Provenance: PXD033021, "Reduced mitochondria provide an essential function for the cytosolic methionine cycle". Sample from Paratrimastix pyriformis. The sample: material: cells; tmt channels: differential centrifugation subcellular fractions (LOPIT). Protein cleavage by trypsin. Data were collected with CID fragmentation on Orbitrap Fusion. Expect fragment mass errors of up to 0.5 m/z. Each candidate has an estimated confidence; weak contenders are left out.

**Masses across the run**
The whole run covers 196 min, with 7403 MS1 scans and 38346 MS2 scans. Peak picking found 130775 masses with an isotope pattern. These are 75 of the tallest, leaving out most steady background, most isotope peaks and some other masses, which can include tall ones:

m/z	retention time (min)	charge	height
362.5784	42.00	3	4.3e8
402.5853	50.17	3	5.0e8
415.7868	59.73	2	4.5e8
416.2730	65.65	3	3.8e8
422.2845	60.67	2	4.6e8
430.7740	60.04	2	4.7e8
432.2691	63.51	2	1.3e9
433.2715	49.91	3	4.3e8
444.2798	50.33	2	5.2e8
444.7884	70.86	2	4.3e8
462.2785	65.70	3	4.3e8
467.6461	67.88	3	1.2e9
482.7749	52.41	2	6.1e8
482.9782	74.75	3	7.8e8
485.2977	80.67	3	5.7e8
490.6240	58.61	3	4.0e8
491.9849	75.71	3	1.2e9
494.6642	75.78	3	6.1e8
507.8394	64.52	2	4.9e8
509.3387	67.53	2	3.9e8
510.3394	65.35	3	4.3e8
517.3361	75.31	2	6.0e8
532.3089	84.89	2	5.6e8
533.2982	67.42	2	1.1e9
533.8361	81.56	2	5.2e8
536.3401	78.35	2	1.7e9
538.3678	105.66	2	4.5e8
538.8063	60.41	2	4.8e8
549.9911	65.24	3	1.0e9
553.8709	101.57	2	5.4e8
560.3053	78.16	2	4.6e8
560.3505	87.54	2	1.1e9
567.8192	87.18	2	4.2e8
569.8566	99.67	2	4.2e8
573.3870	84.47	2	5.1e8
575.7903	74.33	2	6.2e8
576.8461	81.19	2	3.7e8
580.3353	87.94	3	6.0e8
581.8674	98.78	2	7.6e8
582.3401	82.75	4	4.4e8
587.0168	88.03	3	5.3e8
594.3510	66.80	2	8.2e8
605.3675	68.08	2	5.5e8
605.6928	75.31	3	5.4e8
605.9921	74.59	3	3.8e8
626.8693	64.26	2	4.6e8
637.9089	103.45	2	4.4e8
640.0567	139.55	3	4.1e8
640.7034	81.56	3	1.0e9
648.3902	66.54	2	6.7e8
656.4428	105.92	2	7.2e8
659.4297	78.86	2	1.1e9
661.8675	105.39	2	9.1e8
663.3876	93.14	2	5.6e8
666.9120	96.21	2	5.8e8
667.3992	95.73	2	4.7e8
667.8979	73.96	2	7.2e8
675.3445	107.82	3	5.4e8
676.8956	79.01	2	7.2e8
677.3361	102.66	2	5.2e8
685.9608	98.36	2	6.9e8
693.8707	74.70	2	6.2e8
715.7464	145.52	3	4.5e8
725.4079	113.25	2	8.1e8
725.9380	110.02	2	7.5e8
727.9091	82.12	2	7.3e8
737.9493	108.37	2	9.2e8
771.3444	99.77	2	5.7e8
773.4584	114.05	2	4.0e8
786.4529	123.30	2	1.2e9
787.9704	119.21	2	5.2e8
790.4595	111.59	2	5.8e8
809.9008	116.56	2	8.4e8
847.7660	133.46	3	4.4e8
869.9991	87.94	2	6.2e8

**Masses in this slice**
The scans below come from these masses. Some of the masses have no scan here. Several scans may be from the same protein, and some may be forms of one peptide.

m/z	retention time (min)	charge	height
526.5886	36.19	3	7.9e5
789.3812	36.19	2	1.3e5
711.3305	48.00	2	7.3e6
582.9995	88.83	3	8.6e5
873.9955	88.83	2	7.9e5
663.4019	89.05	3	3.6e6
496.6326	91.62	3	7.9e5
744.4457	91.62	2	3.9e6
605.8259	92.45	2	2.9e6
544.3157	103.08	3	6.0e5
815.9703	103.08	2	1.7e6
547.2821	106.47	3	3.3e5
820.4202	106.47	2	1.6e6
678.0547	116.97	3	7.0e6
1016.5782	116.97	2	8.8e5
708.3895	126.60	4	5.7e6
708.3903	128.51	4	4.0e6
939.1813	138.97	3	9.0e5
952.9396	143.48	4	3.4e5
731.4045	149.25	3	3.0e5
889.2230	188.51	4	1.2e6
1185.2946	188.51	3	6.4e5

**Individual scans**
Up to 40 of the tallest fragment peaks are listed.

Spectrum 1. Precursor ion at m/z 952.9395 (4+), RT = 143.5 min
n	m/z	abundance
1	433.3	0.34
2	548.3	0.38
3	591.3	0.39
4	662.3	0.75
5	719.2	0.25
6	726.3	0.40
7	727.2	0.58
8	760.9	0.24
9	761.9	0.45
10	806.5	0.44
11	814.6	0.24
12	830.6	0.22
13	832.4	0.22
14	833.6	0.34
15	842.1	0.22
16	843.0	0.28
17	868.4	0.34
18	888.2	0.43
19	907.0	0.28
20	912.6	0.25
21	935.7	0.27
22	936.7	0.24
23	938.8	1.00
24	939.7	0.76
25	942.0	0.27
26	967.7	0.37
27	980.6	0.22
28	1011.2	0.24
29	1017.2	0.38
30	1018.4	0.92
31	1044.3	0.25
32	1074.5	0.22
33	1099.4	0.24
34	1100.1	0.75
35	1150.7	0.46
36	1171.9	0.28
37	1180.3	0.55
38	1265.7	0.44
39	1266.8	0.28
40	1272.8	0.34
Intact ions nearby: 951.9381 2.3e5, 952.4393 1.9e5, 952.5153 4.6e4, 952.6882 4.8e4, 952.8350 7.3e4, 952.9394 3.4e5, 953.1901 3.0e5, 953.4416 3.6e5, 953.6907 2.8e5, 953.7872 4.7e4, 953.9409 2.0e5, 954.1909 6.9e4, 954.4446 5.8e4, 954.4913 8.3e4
Suggested sequence: [TMT6plex]-ETMQC[Carbamidomethyl]TGLDWC[Carbamidomethyl]YTGGDC[Carbamidomethyl]AGSAAIIEAVNDGK[TMT6plex]
Estimated probability: 99%
Source protein: dihydropyrimidine dehydrogenase (NADP(+)) (PAPYR_2780, A0ABQ8UP25)
What each peak is:
y2 433.3
y3 548.3
b3 591.3
y4 662.3
b4 719.2
y6-H2O 814.6
y6 832.4
y17++ 938.8
y18++ 967.7
b6 980.6
y19++ 1018.4
y8 1074.5
y20++ 1099.4
b8 1150.7
b9 1265.7
b9 isotope 1266.8
y22++ 1272.8

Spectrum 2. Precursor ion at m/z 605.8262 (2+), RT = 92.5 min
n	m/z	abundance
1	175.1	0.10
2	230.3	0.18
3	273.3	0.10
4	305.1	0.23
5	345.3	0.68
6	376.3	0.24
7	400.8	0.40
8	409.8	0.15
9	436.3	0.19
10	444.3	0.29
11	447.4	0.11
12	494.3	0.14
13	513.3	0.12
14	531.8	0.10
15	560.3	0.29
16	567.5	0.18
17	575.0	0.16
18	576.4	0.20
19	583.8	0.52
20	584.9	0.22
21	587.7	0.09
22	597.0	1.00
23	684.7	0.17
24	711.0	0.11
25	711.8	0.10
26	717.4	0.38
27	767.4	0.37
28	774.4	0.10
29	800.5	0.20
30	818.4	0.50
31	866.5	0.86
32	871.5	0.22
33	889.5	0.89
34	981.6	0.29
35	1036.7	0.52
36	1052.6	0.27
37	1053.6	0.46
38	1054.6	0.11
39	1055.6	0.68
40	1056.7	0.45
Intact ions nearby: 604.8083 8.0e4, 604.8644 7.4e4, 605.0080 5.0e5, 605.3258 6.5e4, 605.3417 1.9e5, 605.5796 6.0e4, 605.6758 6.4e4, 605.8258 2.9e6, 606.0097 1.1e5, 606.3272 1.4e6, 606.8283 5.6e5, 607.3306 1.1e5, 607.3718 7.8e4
Suggested sequence: [TMT6plex]-DVC[Carbamidomethyl]LTAFR
Estimated probability: 99%
Source protein: dihydropyrimidine dehydrogenase (NADP(+)) (PAPYR_2780, A0ABQ8UP25)
What each peak is:
y1 175.1
y2-NH3 305.1
b1 345.3
y3-NH3 376.3
b2 444.3
y4 494.3
a3 576.4
prec-H2O++ 597.0
b4 717.4
y6 767.4
b5-H2O 800.5
b5 818.4
y7 866.5
b6-H2O 871.5
b6 889.5
b7 1036.7

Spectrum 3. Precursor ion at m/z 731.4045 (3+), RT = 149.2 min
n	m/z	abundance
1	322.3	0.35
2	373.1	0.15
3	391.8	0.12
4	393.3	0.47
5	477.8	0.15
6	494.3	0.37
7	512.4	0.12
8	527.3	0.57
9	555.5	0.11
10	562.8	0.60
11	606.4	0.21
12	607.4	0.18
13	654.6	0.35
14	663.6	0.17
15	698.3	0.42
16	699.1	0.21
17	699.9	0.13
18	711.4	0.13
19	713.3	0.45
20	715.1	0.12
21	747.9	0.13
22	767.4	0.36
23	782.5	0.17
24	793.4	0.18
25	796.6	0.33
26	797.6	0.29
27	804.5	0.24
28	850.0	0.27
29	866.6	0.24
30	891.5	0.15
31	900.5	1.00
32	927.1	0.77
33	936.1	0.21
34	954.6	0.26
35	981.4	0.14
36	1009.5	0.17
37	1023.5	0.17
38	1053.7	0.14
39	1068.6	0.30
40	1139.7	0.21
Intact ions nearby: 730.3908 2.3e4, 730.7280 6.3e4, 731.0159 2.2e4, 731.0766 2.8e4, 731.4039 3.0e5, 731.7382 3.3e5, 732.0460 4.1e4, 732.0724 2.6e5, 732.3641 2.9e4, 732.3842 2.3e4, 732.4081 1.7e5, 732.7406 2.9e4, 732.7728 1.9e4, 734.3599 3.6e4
Compared with scan 2, the neutral mass is about 981.55 Da heavier. Shared peaks include scan 2's y4, y6 and y7.
Suggested sequence: [TMT6plex]-VLIVGAGDVASDVC[Carbamidomethyl]LTAFR
Estimated probability: 99%
Source protein: dihydropyrimidine dehydrogenase (NADP(+)) (PAPYR_2780, A0ABQ8UP25)
What each peak is:
y2 322.3
y3 393.3
y4 494.3
b9++ or a3 527.3
b3 555.5
b10++ 562.8
b11++ 606.4
b4 654.6
b5 711.4
b13++ 713.3
y6 767.4
b6 782.5
b14++ 793.4
b15++ 850.0
y7 866.6
b16++ 900.5
b17-H2O++ 927.1
b17++ 936.1
b8 954.6
y8 981.4
b18++ 1009.5
b9 1053.7
y9 1068.6
y10 1139.7

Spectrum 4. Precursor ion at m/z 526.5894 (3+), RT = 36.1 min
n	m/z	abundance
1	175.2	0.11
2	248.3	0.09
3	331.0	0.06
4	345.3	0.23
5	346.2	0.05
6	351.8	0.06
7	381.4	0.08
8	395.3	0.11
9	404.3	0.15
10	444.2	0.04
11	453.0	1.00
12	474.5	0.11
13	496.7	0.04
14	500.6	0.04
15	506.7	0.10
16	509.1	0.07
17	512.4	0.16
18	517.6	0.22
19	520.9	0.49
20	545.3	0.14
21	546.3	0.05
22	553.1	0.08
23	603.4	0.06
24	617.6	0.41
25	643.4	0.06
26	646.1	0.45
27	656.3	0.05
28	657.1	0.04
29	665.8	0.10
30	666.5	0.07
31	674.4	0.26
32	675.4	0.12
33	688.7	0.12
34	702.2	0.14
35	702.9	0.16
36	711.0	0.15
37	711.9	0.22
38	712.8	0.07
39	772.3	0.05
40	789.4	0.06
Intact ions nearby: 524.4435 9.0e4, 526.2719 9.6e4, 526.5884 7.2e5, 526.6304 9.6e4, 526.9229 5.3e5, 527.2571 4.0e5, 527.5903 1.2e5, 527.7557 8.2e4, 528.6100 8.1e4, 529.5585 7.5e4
Suggested sequence: [TMT6plex]-RC[Carbamidomethyl]NEDEAEGLR
Estimated probability: 99%
Source protein: dihydropyrimidine dehydrogenase (NADP(+)) (PAPYR_2780, A0ABQ8UP25)
What each peak is:
y1 175.2
b3++ 331.0
y3 345.3
y7++ or b4++ 395.3
b5++ 453.0
y4 474.5
b6++ 517.6
prec-H2O+++ 520.9
y5 545.3
b7++ 553.1
b8++ 617.6
b3-NH3 643.4
b9++ 646.1
y6 674.4
y6 isotope 675.4
b10++ 702.2

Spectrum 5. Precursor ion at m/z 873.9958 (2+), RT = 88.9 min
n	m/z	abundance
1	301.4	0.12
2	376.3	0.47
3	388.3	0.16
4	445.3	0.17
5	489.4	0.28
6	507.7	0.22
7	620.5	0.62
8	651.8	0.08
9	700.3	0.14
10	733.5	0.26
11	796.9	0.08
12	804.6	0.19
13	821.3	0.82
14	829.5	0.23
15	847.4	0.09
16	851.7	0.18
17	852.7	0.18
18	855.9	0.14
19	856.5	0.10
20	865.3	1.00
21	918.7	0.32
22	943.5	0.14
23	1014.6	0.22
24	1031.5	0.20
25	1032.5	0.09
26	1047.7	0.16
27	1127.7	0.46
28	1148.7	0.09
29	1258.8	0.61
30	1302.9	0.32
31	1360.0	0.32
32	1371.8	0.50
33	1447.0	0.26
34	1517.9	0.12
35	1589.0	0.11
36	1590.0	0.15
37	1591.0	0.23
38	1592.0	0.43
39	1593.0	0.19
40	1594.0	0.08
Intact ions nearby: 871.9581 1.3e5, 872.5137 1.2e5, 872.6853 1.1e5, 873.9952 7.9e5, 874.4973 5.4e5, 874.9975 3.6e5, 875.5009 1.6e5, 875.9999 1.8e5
Suggested sequence: [TMT6plex]-ASGPGTENAIMIK[TMT6plex]
Estimated probability: 99%
Source protein: dihydropyrimidine dehydrogenase (NADP(+)) (PAPYR_2780, A0ABQ8UP25)
What each peak is:
b1 301.4
y1 376.3
b2 388.3
b3 445.3
y2 489.4
y3 620.5
b6 700.3
y4 733.5
y5 804.6
b7 829.5
prec-H2O++ 865.3
y6 918.7
b8 943.5
b9 1014.6
y7 1047.7
b10 1127.7
y8 1148.7
b11 1258.8
y10 1302.9
y11 1360.0
b12 1371.8
y12 1447.0

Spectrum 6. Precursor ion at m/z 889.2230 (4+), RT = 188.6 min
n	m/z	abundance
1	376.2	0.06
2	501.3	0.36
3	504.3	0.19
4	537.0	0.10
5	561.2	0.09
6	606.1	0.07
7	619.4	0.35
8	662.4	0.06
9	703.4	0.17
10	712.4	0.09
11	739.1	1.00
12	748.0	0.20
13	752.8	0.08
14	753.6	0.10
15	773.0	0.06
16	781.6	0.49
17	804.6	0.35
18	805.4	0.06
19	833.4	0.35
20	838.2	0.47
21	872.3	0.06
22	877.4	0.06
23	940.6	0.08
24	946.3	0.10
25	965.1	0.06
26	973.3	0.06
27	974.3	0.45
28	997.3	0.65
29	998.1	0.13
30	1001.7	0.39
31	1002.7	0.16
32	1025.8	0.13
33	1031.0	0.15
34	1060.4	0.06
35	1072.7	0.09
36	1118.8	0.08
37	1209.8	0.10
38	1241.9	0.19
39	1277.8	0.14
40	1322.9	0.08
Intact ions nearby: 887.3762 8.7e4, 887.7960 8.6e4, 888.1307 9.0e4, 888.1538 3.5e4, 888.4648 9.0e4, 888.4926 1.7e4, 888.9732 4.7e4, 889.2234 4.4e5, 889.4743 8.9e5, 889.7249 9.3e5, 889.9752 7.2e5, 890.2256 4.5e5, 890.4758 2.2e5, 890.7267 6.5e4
Suggested sequence: [TMT6plex]-WIEC[Carbamidomethyl]DYIITALGSQIGADVFAPATIDQK[TMT6plex]
Estimated probability: 90%
Source protein: dihydropyrimidine dehydrogenase (NADP(+)) (PAPYR_2780, A0ABQ8UP25)
What each peak is:
y1 376.2
a2 or y7++ 501.3
y2 504.3
y8++ 537.0
y3 619.4
b9++ 712.4
b10++ 748.0
y12++ 752.8
y13++ 781.6
b11++ 804.6
y14++ 838.2
b14++ 940.6
y17-H2O++ 965.1
y17++ 974.3
b15++ 997.3
y7 1001.7
y7 isotope 1002.7
b16++ 1025.8
y18++ 1031.0
y8 1072.7
b18++ 1118.8
b20++ 1241.9
b8 1322.9

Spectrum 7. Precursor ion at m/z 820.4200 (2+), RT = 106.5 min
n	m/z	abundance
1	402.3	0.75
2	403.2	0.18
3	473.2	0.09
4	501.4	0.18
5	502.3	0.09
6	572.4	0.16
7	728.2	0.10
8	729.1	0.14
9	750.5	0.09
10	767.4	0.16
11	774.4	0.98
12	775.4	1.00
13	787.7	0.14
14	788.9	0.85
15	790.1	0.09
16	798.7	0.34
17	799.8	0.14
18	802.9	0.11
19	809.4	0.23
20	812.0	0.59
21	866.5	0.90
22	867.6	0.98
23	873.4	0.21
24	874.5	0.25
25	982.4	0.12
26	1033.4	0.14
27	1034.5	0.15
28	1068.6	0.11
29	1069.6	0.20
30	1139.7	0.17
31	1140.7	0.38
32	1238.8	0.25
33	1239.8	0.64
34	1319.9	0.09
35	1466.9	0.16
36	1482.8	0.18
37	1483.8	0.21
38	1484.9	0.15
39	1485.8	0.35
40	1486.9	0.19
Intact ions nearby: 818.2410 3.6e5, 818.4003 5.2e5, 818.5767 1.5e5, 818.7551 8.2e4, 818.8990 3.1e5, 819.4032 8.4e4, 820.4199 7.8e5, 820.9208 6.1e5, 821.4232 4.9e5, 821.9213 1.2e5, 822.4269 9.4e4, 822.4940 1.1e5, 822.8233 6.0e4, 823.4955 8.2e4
Relative to scan 2, the neutral mass is about 429.19 Da heavier. Recurring here: that scan's y6 and y7. Moved by the same mass: scan 2's b1 to 774.4 (b6 here), b2 to 873.4 (b7 here).
Suggested sequence: [TMT6plex]-GDVASDVC[Carbamidomethyl]LTAFR
Estimated probability: 99%
Source protein: dihydropyrimidine dehydrogenase (NADP(+)) (PAPYR_2780, A0ABQ8UP25)
What each peak is:
b2 402.3
b2 isotope 403.2
a3 473.2
b3 501.4
b4 572.4
y6 767.4
b6 774.4
y7 866.5
b7 873.4
b8 1033.4
y9 1068.6
y10 1139.7
y11 1238.8

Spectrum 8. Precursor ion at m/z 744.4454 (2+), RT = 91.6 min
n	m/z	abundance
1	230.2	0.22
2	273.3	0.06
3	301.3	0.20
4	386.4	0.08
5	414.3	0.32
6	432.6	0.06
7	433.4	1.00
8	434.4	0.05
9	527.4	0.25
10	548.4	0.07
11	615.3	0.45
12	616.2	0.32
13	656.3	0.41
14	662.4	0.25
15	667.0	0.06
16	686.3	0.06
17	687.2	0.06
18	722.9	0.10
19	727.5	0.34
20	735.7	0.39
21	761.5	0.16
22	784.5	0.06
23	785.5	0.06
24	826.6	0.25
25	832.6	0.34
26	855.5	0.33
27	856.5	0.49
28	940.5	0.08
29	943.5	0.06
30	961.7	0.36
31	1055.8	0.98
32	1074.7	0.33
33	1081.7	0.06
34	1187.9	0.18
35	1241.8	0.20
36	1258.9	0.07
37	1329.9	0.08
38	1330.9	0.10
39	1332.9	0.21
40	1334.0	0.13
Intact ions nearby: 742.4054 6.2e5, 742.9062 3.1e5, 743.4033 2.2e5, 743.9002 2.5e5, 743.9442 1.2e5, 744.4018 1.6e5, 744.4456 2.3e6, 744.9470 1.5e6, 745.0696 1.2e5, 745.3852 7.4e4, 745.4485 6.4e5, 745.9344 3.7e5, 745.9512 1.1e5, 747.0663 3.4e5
Relative to scan 1, this peptide measures about 2320.85 Da lighter. Shared peaks include scan 1's y2, y3, y4, y6 and y8.
Suggested sequence: [TMT6plex]-AIIEAVNDGK[TMT6plex]
Estimated probability: 99%
Source protein: dihydropyrimidine dehydrogenase (NADP(+)) (PAPYR_2780, A0ABQ8UP25)
What each peak is:
a1 273.3
b1 301.3
a2 386.4
b2 414.3
y2 433.4
y2 isotope 434.4
b3 527.4
y3 548.4
b4 656.3
y4 662.4
b5 727.5
prec-H2O++ 735.7
y5 761.5
b6 826.6
y6 832.6
b7 940.5
y7-H2O 943.5
y7 961.7
b8 1055.8
y8 1074.7
y9 1187.9

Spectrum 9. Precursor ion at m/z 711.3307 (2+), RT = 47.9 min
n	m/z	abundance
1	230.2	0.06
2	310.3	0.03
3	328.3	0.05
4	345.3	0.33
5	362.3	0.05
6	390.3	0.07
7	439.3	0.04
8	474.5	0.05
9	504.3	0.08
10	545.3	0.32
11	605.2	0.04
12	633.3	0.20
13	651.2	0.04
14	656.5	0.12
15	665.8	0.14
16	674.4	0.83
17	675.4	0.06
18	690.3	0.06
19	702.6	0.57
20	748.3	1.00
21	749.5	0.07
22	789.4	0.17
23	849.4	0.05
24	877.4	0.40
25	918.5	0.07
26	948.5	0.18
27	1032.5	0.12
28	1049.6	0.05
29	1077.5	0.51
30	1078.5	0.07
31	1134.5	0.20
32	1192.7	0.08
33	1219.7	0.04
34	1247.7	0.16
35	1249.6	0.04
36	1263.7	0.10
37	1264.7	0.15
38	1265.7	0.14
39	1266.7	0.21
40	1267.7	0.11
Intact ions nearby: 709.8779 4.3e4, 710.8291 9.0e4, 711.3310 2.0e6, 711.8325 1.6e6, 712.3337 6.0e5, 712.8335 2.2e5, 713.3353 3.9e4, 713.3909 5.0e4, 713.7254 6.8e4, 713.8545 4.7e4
Relative to scan 4, the neutral mass is about 156.10 Da lighter. Recurring here: scan 4's y3, y4, y5 and y6.
Suggested sequence: [TMT6plex]-C[Carbamidomethyl]NEDEAEGLR
Estimated probability: 99%
Source protein: dihydropyrimidine dehydrogenase (NADP(+)) (PAPYR_2780, A0ABQ8UP25)
What each peak is:
y3-NH3 328.3
y3 345.3
a1 362.3
b1 390.3
y4 474.5
b2 504.3
y5 545.3
a3 605.2
b3 633.3
y6-H2O 656.5
y6 674.4
y6 isotope 675.4
prec-H2O++ 702.6
b4 748.3
b4 isotope 749.5
y7 789.4
a5 849.4
b5 877.4
y8 918.5
b6 948.5
y9 1032.5
a7 1049.6
b7 1077.5
b7 isotope 1078.5
b8 1134.5
b9 1247.7

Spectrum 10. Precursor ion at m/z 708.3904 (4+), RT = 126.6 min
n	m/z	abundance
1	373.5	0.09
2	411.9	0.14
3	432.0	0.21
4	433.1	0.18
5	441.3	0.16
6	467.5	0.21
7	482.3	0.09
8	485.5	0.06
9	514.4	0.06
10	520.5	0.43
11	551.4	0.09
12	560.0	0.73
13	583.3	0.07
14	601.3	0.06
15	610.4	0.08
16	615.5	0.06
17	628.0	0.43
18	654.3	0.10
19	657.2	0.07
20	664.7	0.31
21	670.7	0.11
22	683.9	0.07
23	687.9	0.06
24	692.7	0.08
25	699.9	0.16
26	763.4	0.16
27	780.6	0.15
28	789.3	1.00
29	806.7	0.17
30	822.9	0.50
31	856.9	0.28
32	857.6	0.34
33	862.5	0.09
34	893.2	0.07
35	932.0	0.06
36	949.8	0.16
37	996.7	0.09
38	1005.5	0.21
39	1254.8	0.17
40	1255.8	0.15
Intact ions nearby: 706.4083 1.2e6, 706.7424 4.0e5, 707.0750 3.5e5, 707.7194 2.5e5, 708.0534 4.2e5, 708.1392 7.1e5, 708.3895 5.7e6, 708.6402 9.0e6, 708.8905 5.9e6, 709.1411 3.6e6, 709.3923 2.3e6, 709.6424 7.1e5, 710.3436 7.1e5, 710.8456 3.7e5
Suggested sequence: [TMT6plex]-DFLSAVANATK[TMT6plex]PGMM[Oxidation]PAATPLPR
Estimated probability: 70%
Lower-ranked matches: [TMT6plex]-DFLSAVANATK[TMT6plex]PGM[Oxidation]MPAATPLPR (confidence 25%)
The fragments leave the site open.
Source protein: dihydropyrimidine dehydrogenase (NADP(+)) (PAPYR_2780, A0ABQ8UP25)
What each peak is for the first candidate:
y8++ 411.9
b6++ 432.0
b7++ 467.5
y4 482.3
y9++ 485.5
b9++ 560.0
y5 583.3
b10++ 610.4
y12++ 628.0
y6 654.3
y17+++ 657.2
b5 763.4
b11++ 789.3
y13++ 806.7
y14++ or b13-H2O++ 856.9
b6 862.5
b14++ 932.0
y16++ 949.8
b15++ 1005.5
y12 1254.8
y12 isotope 1255.8

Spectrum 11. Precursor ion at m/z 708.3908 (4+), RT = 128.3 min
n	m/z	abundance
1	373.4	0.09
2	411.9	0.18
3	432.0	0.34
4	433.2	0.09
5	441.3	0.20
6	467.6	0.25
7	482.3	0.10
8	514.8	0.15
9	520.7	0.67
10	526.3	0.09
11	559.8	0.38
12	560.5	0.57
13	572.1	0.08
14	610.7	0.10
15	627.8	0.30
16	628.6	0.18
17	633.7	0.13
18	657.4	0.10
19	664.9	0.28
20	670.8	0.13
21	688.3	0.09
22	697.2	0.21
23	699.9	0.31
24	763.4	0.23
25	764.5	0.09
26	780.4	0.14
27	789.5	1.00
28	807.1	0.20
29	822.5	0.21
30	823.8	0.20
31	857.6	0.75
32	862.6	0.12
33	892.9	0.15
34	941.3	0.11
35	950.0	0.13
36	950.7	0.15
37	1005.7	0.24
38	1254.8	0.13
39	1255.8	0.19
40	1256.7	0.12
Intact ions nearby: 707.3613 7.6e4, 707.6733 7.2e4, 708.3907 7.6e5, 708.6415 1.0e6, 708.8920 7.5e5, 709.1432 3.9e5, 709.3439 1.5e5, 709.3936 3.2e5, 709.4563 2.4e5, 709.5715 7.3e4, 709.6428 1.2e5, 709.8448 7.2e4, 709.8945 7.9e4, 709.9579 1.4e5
Suggested sequence: [TMT6plex]-DFLSAVANATK[TMT6plex]PGMM[Oxidation]PAATPLPR
Estimated probability: 50%
Lower-ranked matches: [TMT6plex]-DFLSAVANATK[TMT6plex]PGM[Oxidation]MPAATPLPR (confidence 40%)
The fragments leave the site open.
Source protein: dihydropyrimidine dehydrogenase (NADP(+)) (PAPYR_2780, A0ABQ8UP25)
What each peak is for the first candidate:
y8++ 411.9
b6++ 432.0
y4 482.3
b9++ 559.8
y12++ 627.8
y16+++ 633.7
b5 763.4
b5 isotope 764.5
b11++ 789.5
y8 822.5
b6 862.6
y15++ 892.9
y12 1254.8

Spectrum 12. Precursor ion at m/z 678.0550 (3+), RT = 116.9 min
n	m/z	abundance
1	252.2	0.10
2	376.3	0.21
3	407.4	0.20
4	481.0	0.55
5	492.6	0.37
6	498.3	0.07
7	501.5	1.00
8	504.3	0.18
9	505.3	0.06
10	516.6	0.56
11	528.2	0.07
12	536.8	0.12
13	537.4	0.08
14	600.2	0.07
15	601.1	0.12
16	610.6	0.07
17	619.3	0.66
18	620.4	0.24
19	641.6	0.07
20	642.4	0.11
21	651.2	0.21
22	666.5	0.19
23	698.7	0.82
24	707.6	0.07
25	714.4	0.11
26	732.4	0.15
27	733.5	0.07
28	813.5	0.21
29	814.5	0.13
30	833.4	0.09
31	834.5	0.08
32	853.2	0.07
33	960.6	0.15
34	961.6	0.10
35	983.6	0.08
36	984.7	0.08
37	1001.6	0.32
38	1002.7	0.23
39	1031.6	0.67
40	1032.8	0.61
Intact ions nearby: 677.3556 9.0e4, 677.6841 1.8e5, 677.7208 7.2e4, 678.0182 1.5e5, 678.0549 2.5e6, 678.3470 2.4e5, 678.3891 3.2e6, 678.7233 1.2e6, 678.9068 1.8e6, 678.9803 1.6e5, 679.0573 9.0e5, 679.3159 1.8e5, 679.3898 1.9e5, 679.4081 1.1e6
Relative to scan 6, the neutral mass is about 1521.72 Da lighter. The peaks in common include that scan's y1, y2, y3, y7 and y8++. Moved by the same mass, divided by the ion's charge: scan 6's b20++ to 481.0 (b7++ here).
Suggested sequence: [TMT6plex]-QIGADVFAPATIDQK[TMT6plex]
Estimated probability: 99%
Source protein: dihydropyrimidine dehydrogenase (NADP(+)) (PAPYR_2780, A0ABQ8UP25)
What each peak is:
y1 376.3
b6++ 407.4
b7++ 481.0
y7++ 501.5
y2 504.3
y2 isotope 505.3
b8++ 516.6
y8++ 536.8
y9++ 610.6
y3 619.3
y3 isotope 620.4
b11++ or y10-H2O++ 651.2
b12-H2O++ 698.7
b12++ 707.6
b5 714.4
y4 732.4
y4 isotope 733.5
b6 813.5
b6 isotope 814.5
y5 833.4
b7 960.6
b7 isotope 961.6
y7-H2O 983.6
y7 1001.6
y7 isotope 1002.7
b8 1031.6

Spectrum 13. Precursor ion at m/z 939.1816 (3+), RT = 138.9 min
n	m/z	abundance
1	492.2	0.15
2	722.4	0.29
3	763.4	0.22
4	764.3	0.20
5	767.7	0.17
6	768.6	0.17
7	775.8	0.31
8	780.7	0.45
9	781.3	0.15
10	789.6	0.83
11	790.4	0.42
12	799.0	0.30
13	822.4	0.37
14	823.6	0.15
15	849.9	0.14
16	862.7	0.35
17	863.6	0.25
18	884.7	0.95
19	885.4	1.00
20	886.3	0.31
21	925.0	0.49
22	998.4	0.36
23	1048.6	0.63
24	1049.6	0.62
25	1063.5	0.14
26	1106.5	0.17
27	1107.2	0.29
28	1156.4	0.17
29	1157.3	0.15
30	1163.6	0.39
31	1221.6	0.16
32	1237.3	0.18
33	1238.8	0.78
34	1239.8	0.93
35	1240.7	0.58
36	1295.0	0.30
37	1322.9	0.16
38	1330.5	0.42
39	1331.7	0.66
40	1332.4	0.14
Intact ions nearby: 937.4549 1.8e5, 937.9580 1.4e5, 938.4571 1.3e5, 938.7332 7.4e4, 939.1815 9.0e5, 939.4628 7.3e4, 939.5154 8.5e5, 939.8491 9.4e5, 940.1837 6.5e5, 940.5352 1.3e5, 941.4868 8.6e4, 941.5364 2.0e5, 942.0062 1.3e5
Suggested sequence: [TMT6plex]-DFLSAVAN[Deamidated]ATK[TMT6plex]PGMMPAATPLPR
Estimated probability: 75%
Source protein: dihydropyrimidine dehydrogenase (NADP(+)) (PAPYR_2780, A0ABQ8UP25), if the peptide is right
What each peak is:
b2 492.2
b5 763.4
y21+++ 775.8
b11++ 789.6
y8 822.4
y8 isotope 823.6
b6 862.7
b6 isotope 863.6
y15++ 884.7
b8 1048.6
y20++ 1106.5
y12-NH3 1221.6
y12 1238.8

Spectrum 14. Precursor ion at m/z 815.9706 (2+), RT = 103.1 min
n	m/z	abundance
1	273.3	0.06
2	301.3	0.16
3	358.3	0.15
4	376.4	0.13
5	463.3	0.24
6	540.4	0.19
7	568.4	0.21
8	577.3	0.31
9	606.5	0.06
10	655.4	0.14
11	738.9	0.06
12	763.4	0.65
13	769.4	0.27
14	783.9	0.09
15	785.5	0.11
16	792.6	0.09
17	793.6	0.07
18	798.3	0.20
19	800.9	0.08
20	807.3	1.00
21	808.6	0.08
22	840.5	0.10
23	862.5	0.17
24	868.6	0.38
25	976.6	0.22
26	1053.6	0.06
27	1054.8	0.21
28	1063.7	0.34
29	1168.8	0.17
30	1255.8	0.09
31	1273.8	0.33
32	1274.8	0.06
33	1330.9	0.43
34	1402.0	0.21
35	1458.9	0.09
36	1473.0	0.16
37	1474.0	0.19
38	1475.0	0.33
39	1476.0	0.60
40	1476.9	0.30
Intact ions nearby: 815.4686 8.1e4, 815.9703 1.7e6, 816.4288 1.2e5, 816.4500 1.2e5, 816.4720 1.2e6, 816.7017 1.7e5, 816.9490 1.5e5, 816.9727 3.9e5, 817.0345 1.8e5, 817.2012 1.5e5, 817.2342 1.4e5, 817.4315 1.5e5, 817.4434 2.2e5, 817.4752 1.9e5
Suggested sequence: [TMT6plex]-AGPLSNVWNSK[TMT6plex]
Estimated probability: 99%
Source protein: dihydropyrimidine dehydrogenase (NADP(+)) (PAPYR_2780, A0ABQ8UP25)
What each peak is:
a1 273.3
b1 301.3
b2 358.3
y1 376.4
y2 463.3
a4 540.4
b4 568.4
y3 577.3
b5 655.4
y4 763.4
b6 769.4
prec-H2O++ 807.3
a7 840.5
y5 862.5
b7 868.6
y6 976.6
b8 1054.8
y7 1063.7
b9 1168.8
b10 1255.8
y9 1273.8
y9 isotope 1274.8
y10 1330.9

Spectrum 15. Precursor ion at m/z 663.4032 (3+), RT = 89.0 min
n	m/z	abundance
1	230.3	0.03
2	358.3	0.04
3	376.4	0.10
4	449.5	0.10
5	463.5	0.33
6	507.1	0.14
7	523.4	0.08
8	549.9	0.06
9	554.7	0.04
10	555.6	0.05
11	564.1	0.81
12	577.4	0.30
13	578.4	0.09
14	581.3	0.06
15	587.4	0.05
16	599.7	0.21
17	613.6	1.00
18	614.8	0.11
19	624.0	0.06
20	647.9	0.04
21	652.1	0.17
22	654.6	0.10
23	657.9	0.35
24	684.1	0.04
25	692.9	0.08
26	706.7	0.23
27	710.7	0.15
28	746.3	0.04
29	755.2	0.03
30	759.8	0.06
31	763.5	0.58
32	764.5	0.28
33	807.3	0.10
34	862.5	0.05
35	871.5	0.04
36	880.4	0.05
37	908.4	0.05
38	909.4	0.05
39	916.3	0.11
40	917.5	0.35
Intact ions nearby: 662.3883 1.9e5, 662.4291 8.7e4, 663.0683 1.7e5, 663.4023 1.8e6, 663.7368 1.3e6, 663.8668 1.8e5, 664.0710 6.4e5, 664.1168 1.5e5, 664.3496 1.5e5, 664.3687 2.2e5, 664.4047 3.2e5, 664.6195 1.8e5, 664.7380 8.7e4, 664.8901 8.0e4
Against scan 14, the neutral mass is about 357.26 Da heavier. The peaks in common include scan 14's y1, y3, y4 and y5.
Suggested sequence: [TMT6plex]-K[TMT6plex]AGPLSNVWNSK[TMT6plex]
Estimated probability: 99%
Source protein: dihydropyrimidine dehydrogenase (NADP(+)) (PAPYR_2780, A0ABQ8UP25)
What each peak is:
y1 376.4
y2 or b5++ 463.5
b6++ 507.1
y7-H2O++ 523.4
b7++ 564.1
y3 577.4
y3 isotope 578.4
b1 587.4
b8++ 613.6
b9++ 706.7
y4 763.5
y4 isotope 764.5
b11++ 807.3
y5 862.5

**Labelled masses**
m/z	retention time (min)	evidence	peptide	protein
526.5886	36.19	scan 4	[TMT6plex]-RC[Carbamidomethyl]NEDEAEGLR	dihydropyrimidine dehydrogenase (NADP(+)) (A0ABQ8UP25)
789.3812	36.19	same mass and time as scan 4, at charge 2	[TMT6plex]-RC[Carbamidomethyl]NEDEAEGLR	dihydropyrimidine dehydrogenase (NADP(+)) (A0ABQ8UP25)
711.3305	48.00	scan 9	[TMT6plex]-C[Carbamidomethyl]NEDEAEGLR	dihydropyrimidine dehydrogenase (NADP(+)) (A0ABQ8UP25)
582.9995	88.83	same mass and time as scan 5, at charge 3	[TMT6plex]-ASGPGTENAIMIK[TMT6plex]	dihydropyrimidine dehydrogenase (NADP(+)) (A0ABQ8UP25)
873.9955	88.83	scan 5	[TMT6plex]-ASGPGTENAIMIK[TMT6plex]	dihydropyrimidine dehydrogenase (NADP(+)) (A0ABQ8UP25)
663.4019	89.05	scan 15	[TMT6plex]-K[TMT6plex]AGPLSNVWNSK[TMT6plex]	dihydropyrimidine dehydrogenase (NADP(+)) (A0ABQ8UP25)
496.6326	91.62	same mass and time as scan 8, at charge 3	[TMT6plex]-AIIEAVNDGK[TMT6plex]	dihydropyrimidine dehydrogenase (NADP(+)) (A0ABQ8UP25)
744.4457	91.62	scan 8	[TMT6plex]-AIIEAVNDGK[TMT6plex]	dihydropyrimidine dehydrogenase (NADP(+)) (A0ABQ8UP25)
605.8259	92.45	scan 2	[TMT6plex]-DVC[Carbamidomethyl]LTAFR	dihydropyrimidine dehydrogenase (NADP(+)) (A0ABQ8UP25)
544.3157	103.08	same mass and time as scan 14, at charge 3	[TMT6plex]-AGPLSNVWNSK[TMT6plex]	dihydropyrimidine dehydrogenase (NADP(+)) (A0ABQ8UP25)
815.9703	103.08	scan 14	[TMT6plex]-AGPLSNVWNSK[TMT6plex]	dihydropyrimidine dehydrogenase (NADP(+)) (A0ABQ8UP25)
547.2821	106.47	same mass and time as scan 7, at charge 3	[TMT6plex]-GDVASDVC[Carbamidomethyl]LTAFR	dihydropyrimidine dehydrogenase (NADP(+)) (A0ABQ8UP25)
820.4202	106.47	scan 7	[TMT6plex]-GDVASDVC[Carbamidomethyl]LTAFR	dihydropyrimidine dehydrogenase (NADP(+)) (A0ABQ8UP25)
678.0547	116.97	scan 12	[TMT6plex]-QIGADVFAPATIDQK[TMT6plex]	dihydropyrimidine dehydrogenase (NADP(+)) (A0ABQ8UP25)
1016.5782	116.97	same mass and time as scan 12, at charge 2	[TMT6plex]-QIGADVFAPATIDQK[TMT6plex]	dihydropyrimidine dehydrogenase (NADP(+)) (A0ABQ8UP25)
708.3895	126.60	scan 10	[TMT6plex]-DFLSAVANATK[TMT6plex]PGMM[Oxidation]PAATPLPR (site uncertain)	dihydropyrimidine dehydrogenase (NADP(+)) (A0ABQ8UP25)
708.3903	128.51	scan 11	[TMT6plex]-DFLSAVANATK[TMT6plex]PGMM[Oxidation]PAATPLPR (site uncertain)	dihydropyrimidine dehydrogenase (NADP(+)) (A0ABQ8UP25)
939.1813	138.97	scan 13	[TMT6plex]-DFLSAVAN[Deamidated]ATK[TMT6plex]PGMMPAATPLPR (uncertain)	dihydropyrimidine dehydrogenase (NADP(+)) (A0ABQ8UP25), if the peptide is right
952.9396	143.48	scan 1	[TMT6plex]-ETMQC[Carbamidomethyl]TGLDWC[Carbamidomethyl]YTGGDC[Carbamidomethyl]AGSAAIIEAVNDGK[TMT6plex]	dihydropyrimidine dehydrogenase (NADP(+)) (A0ABQ8UP25)
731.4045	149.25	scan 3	[TMT6plex]-VLIVGAGDVASDVC[Carbamidomethyl]LTAFR	dihydropyrimidine dehydrogenase (NADP(+)) (A0ABQ8UP25)
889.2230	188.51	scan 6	[TMT6plex]-WIEC[Carbamidomethyl]DYIITALGSQIGADVFAPATIDQK[TMT6plex]	dihydropyrimidine dehydrogenase (NADP(+)) (A0ABQ8UP25)
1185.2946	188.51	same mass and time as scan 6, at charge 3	[TMT6plex]-WIEC[Carbamidomethyl]DYIITALGSQIGADVFAPATIDQK[TMT6plex]	dihydropyrimidine dehydrogenase (NADP(+)) (A0ABQ8UP25)

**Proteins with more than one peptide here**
- Scans 1, 2, 3, 4, 5, 6, 7, 8, 9, 10, 11, 12, 14 and 15: 13 peptides of dihydropyrimidine dehydrogenase (NADP(+)) (PAPYR_2780, A0ABQ8UP25). These scans cover residues 290-324, 329-347, 365-375, 422-449, 458-488 and 541-553 of its 1051 residues. Scan 13 may belong here too.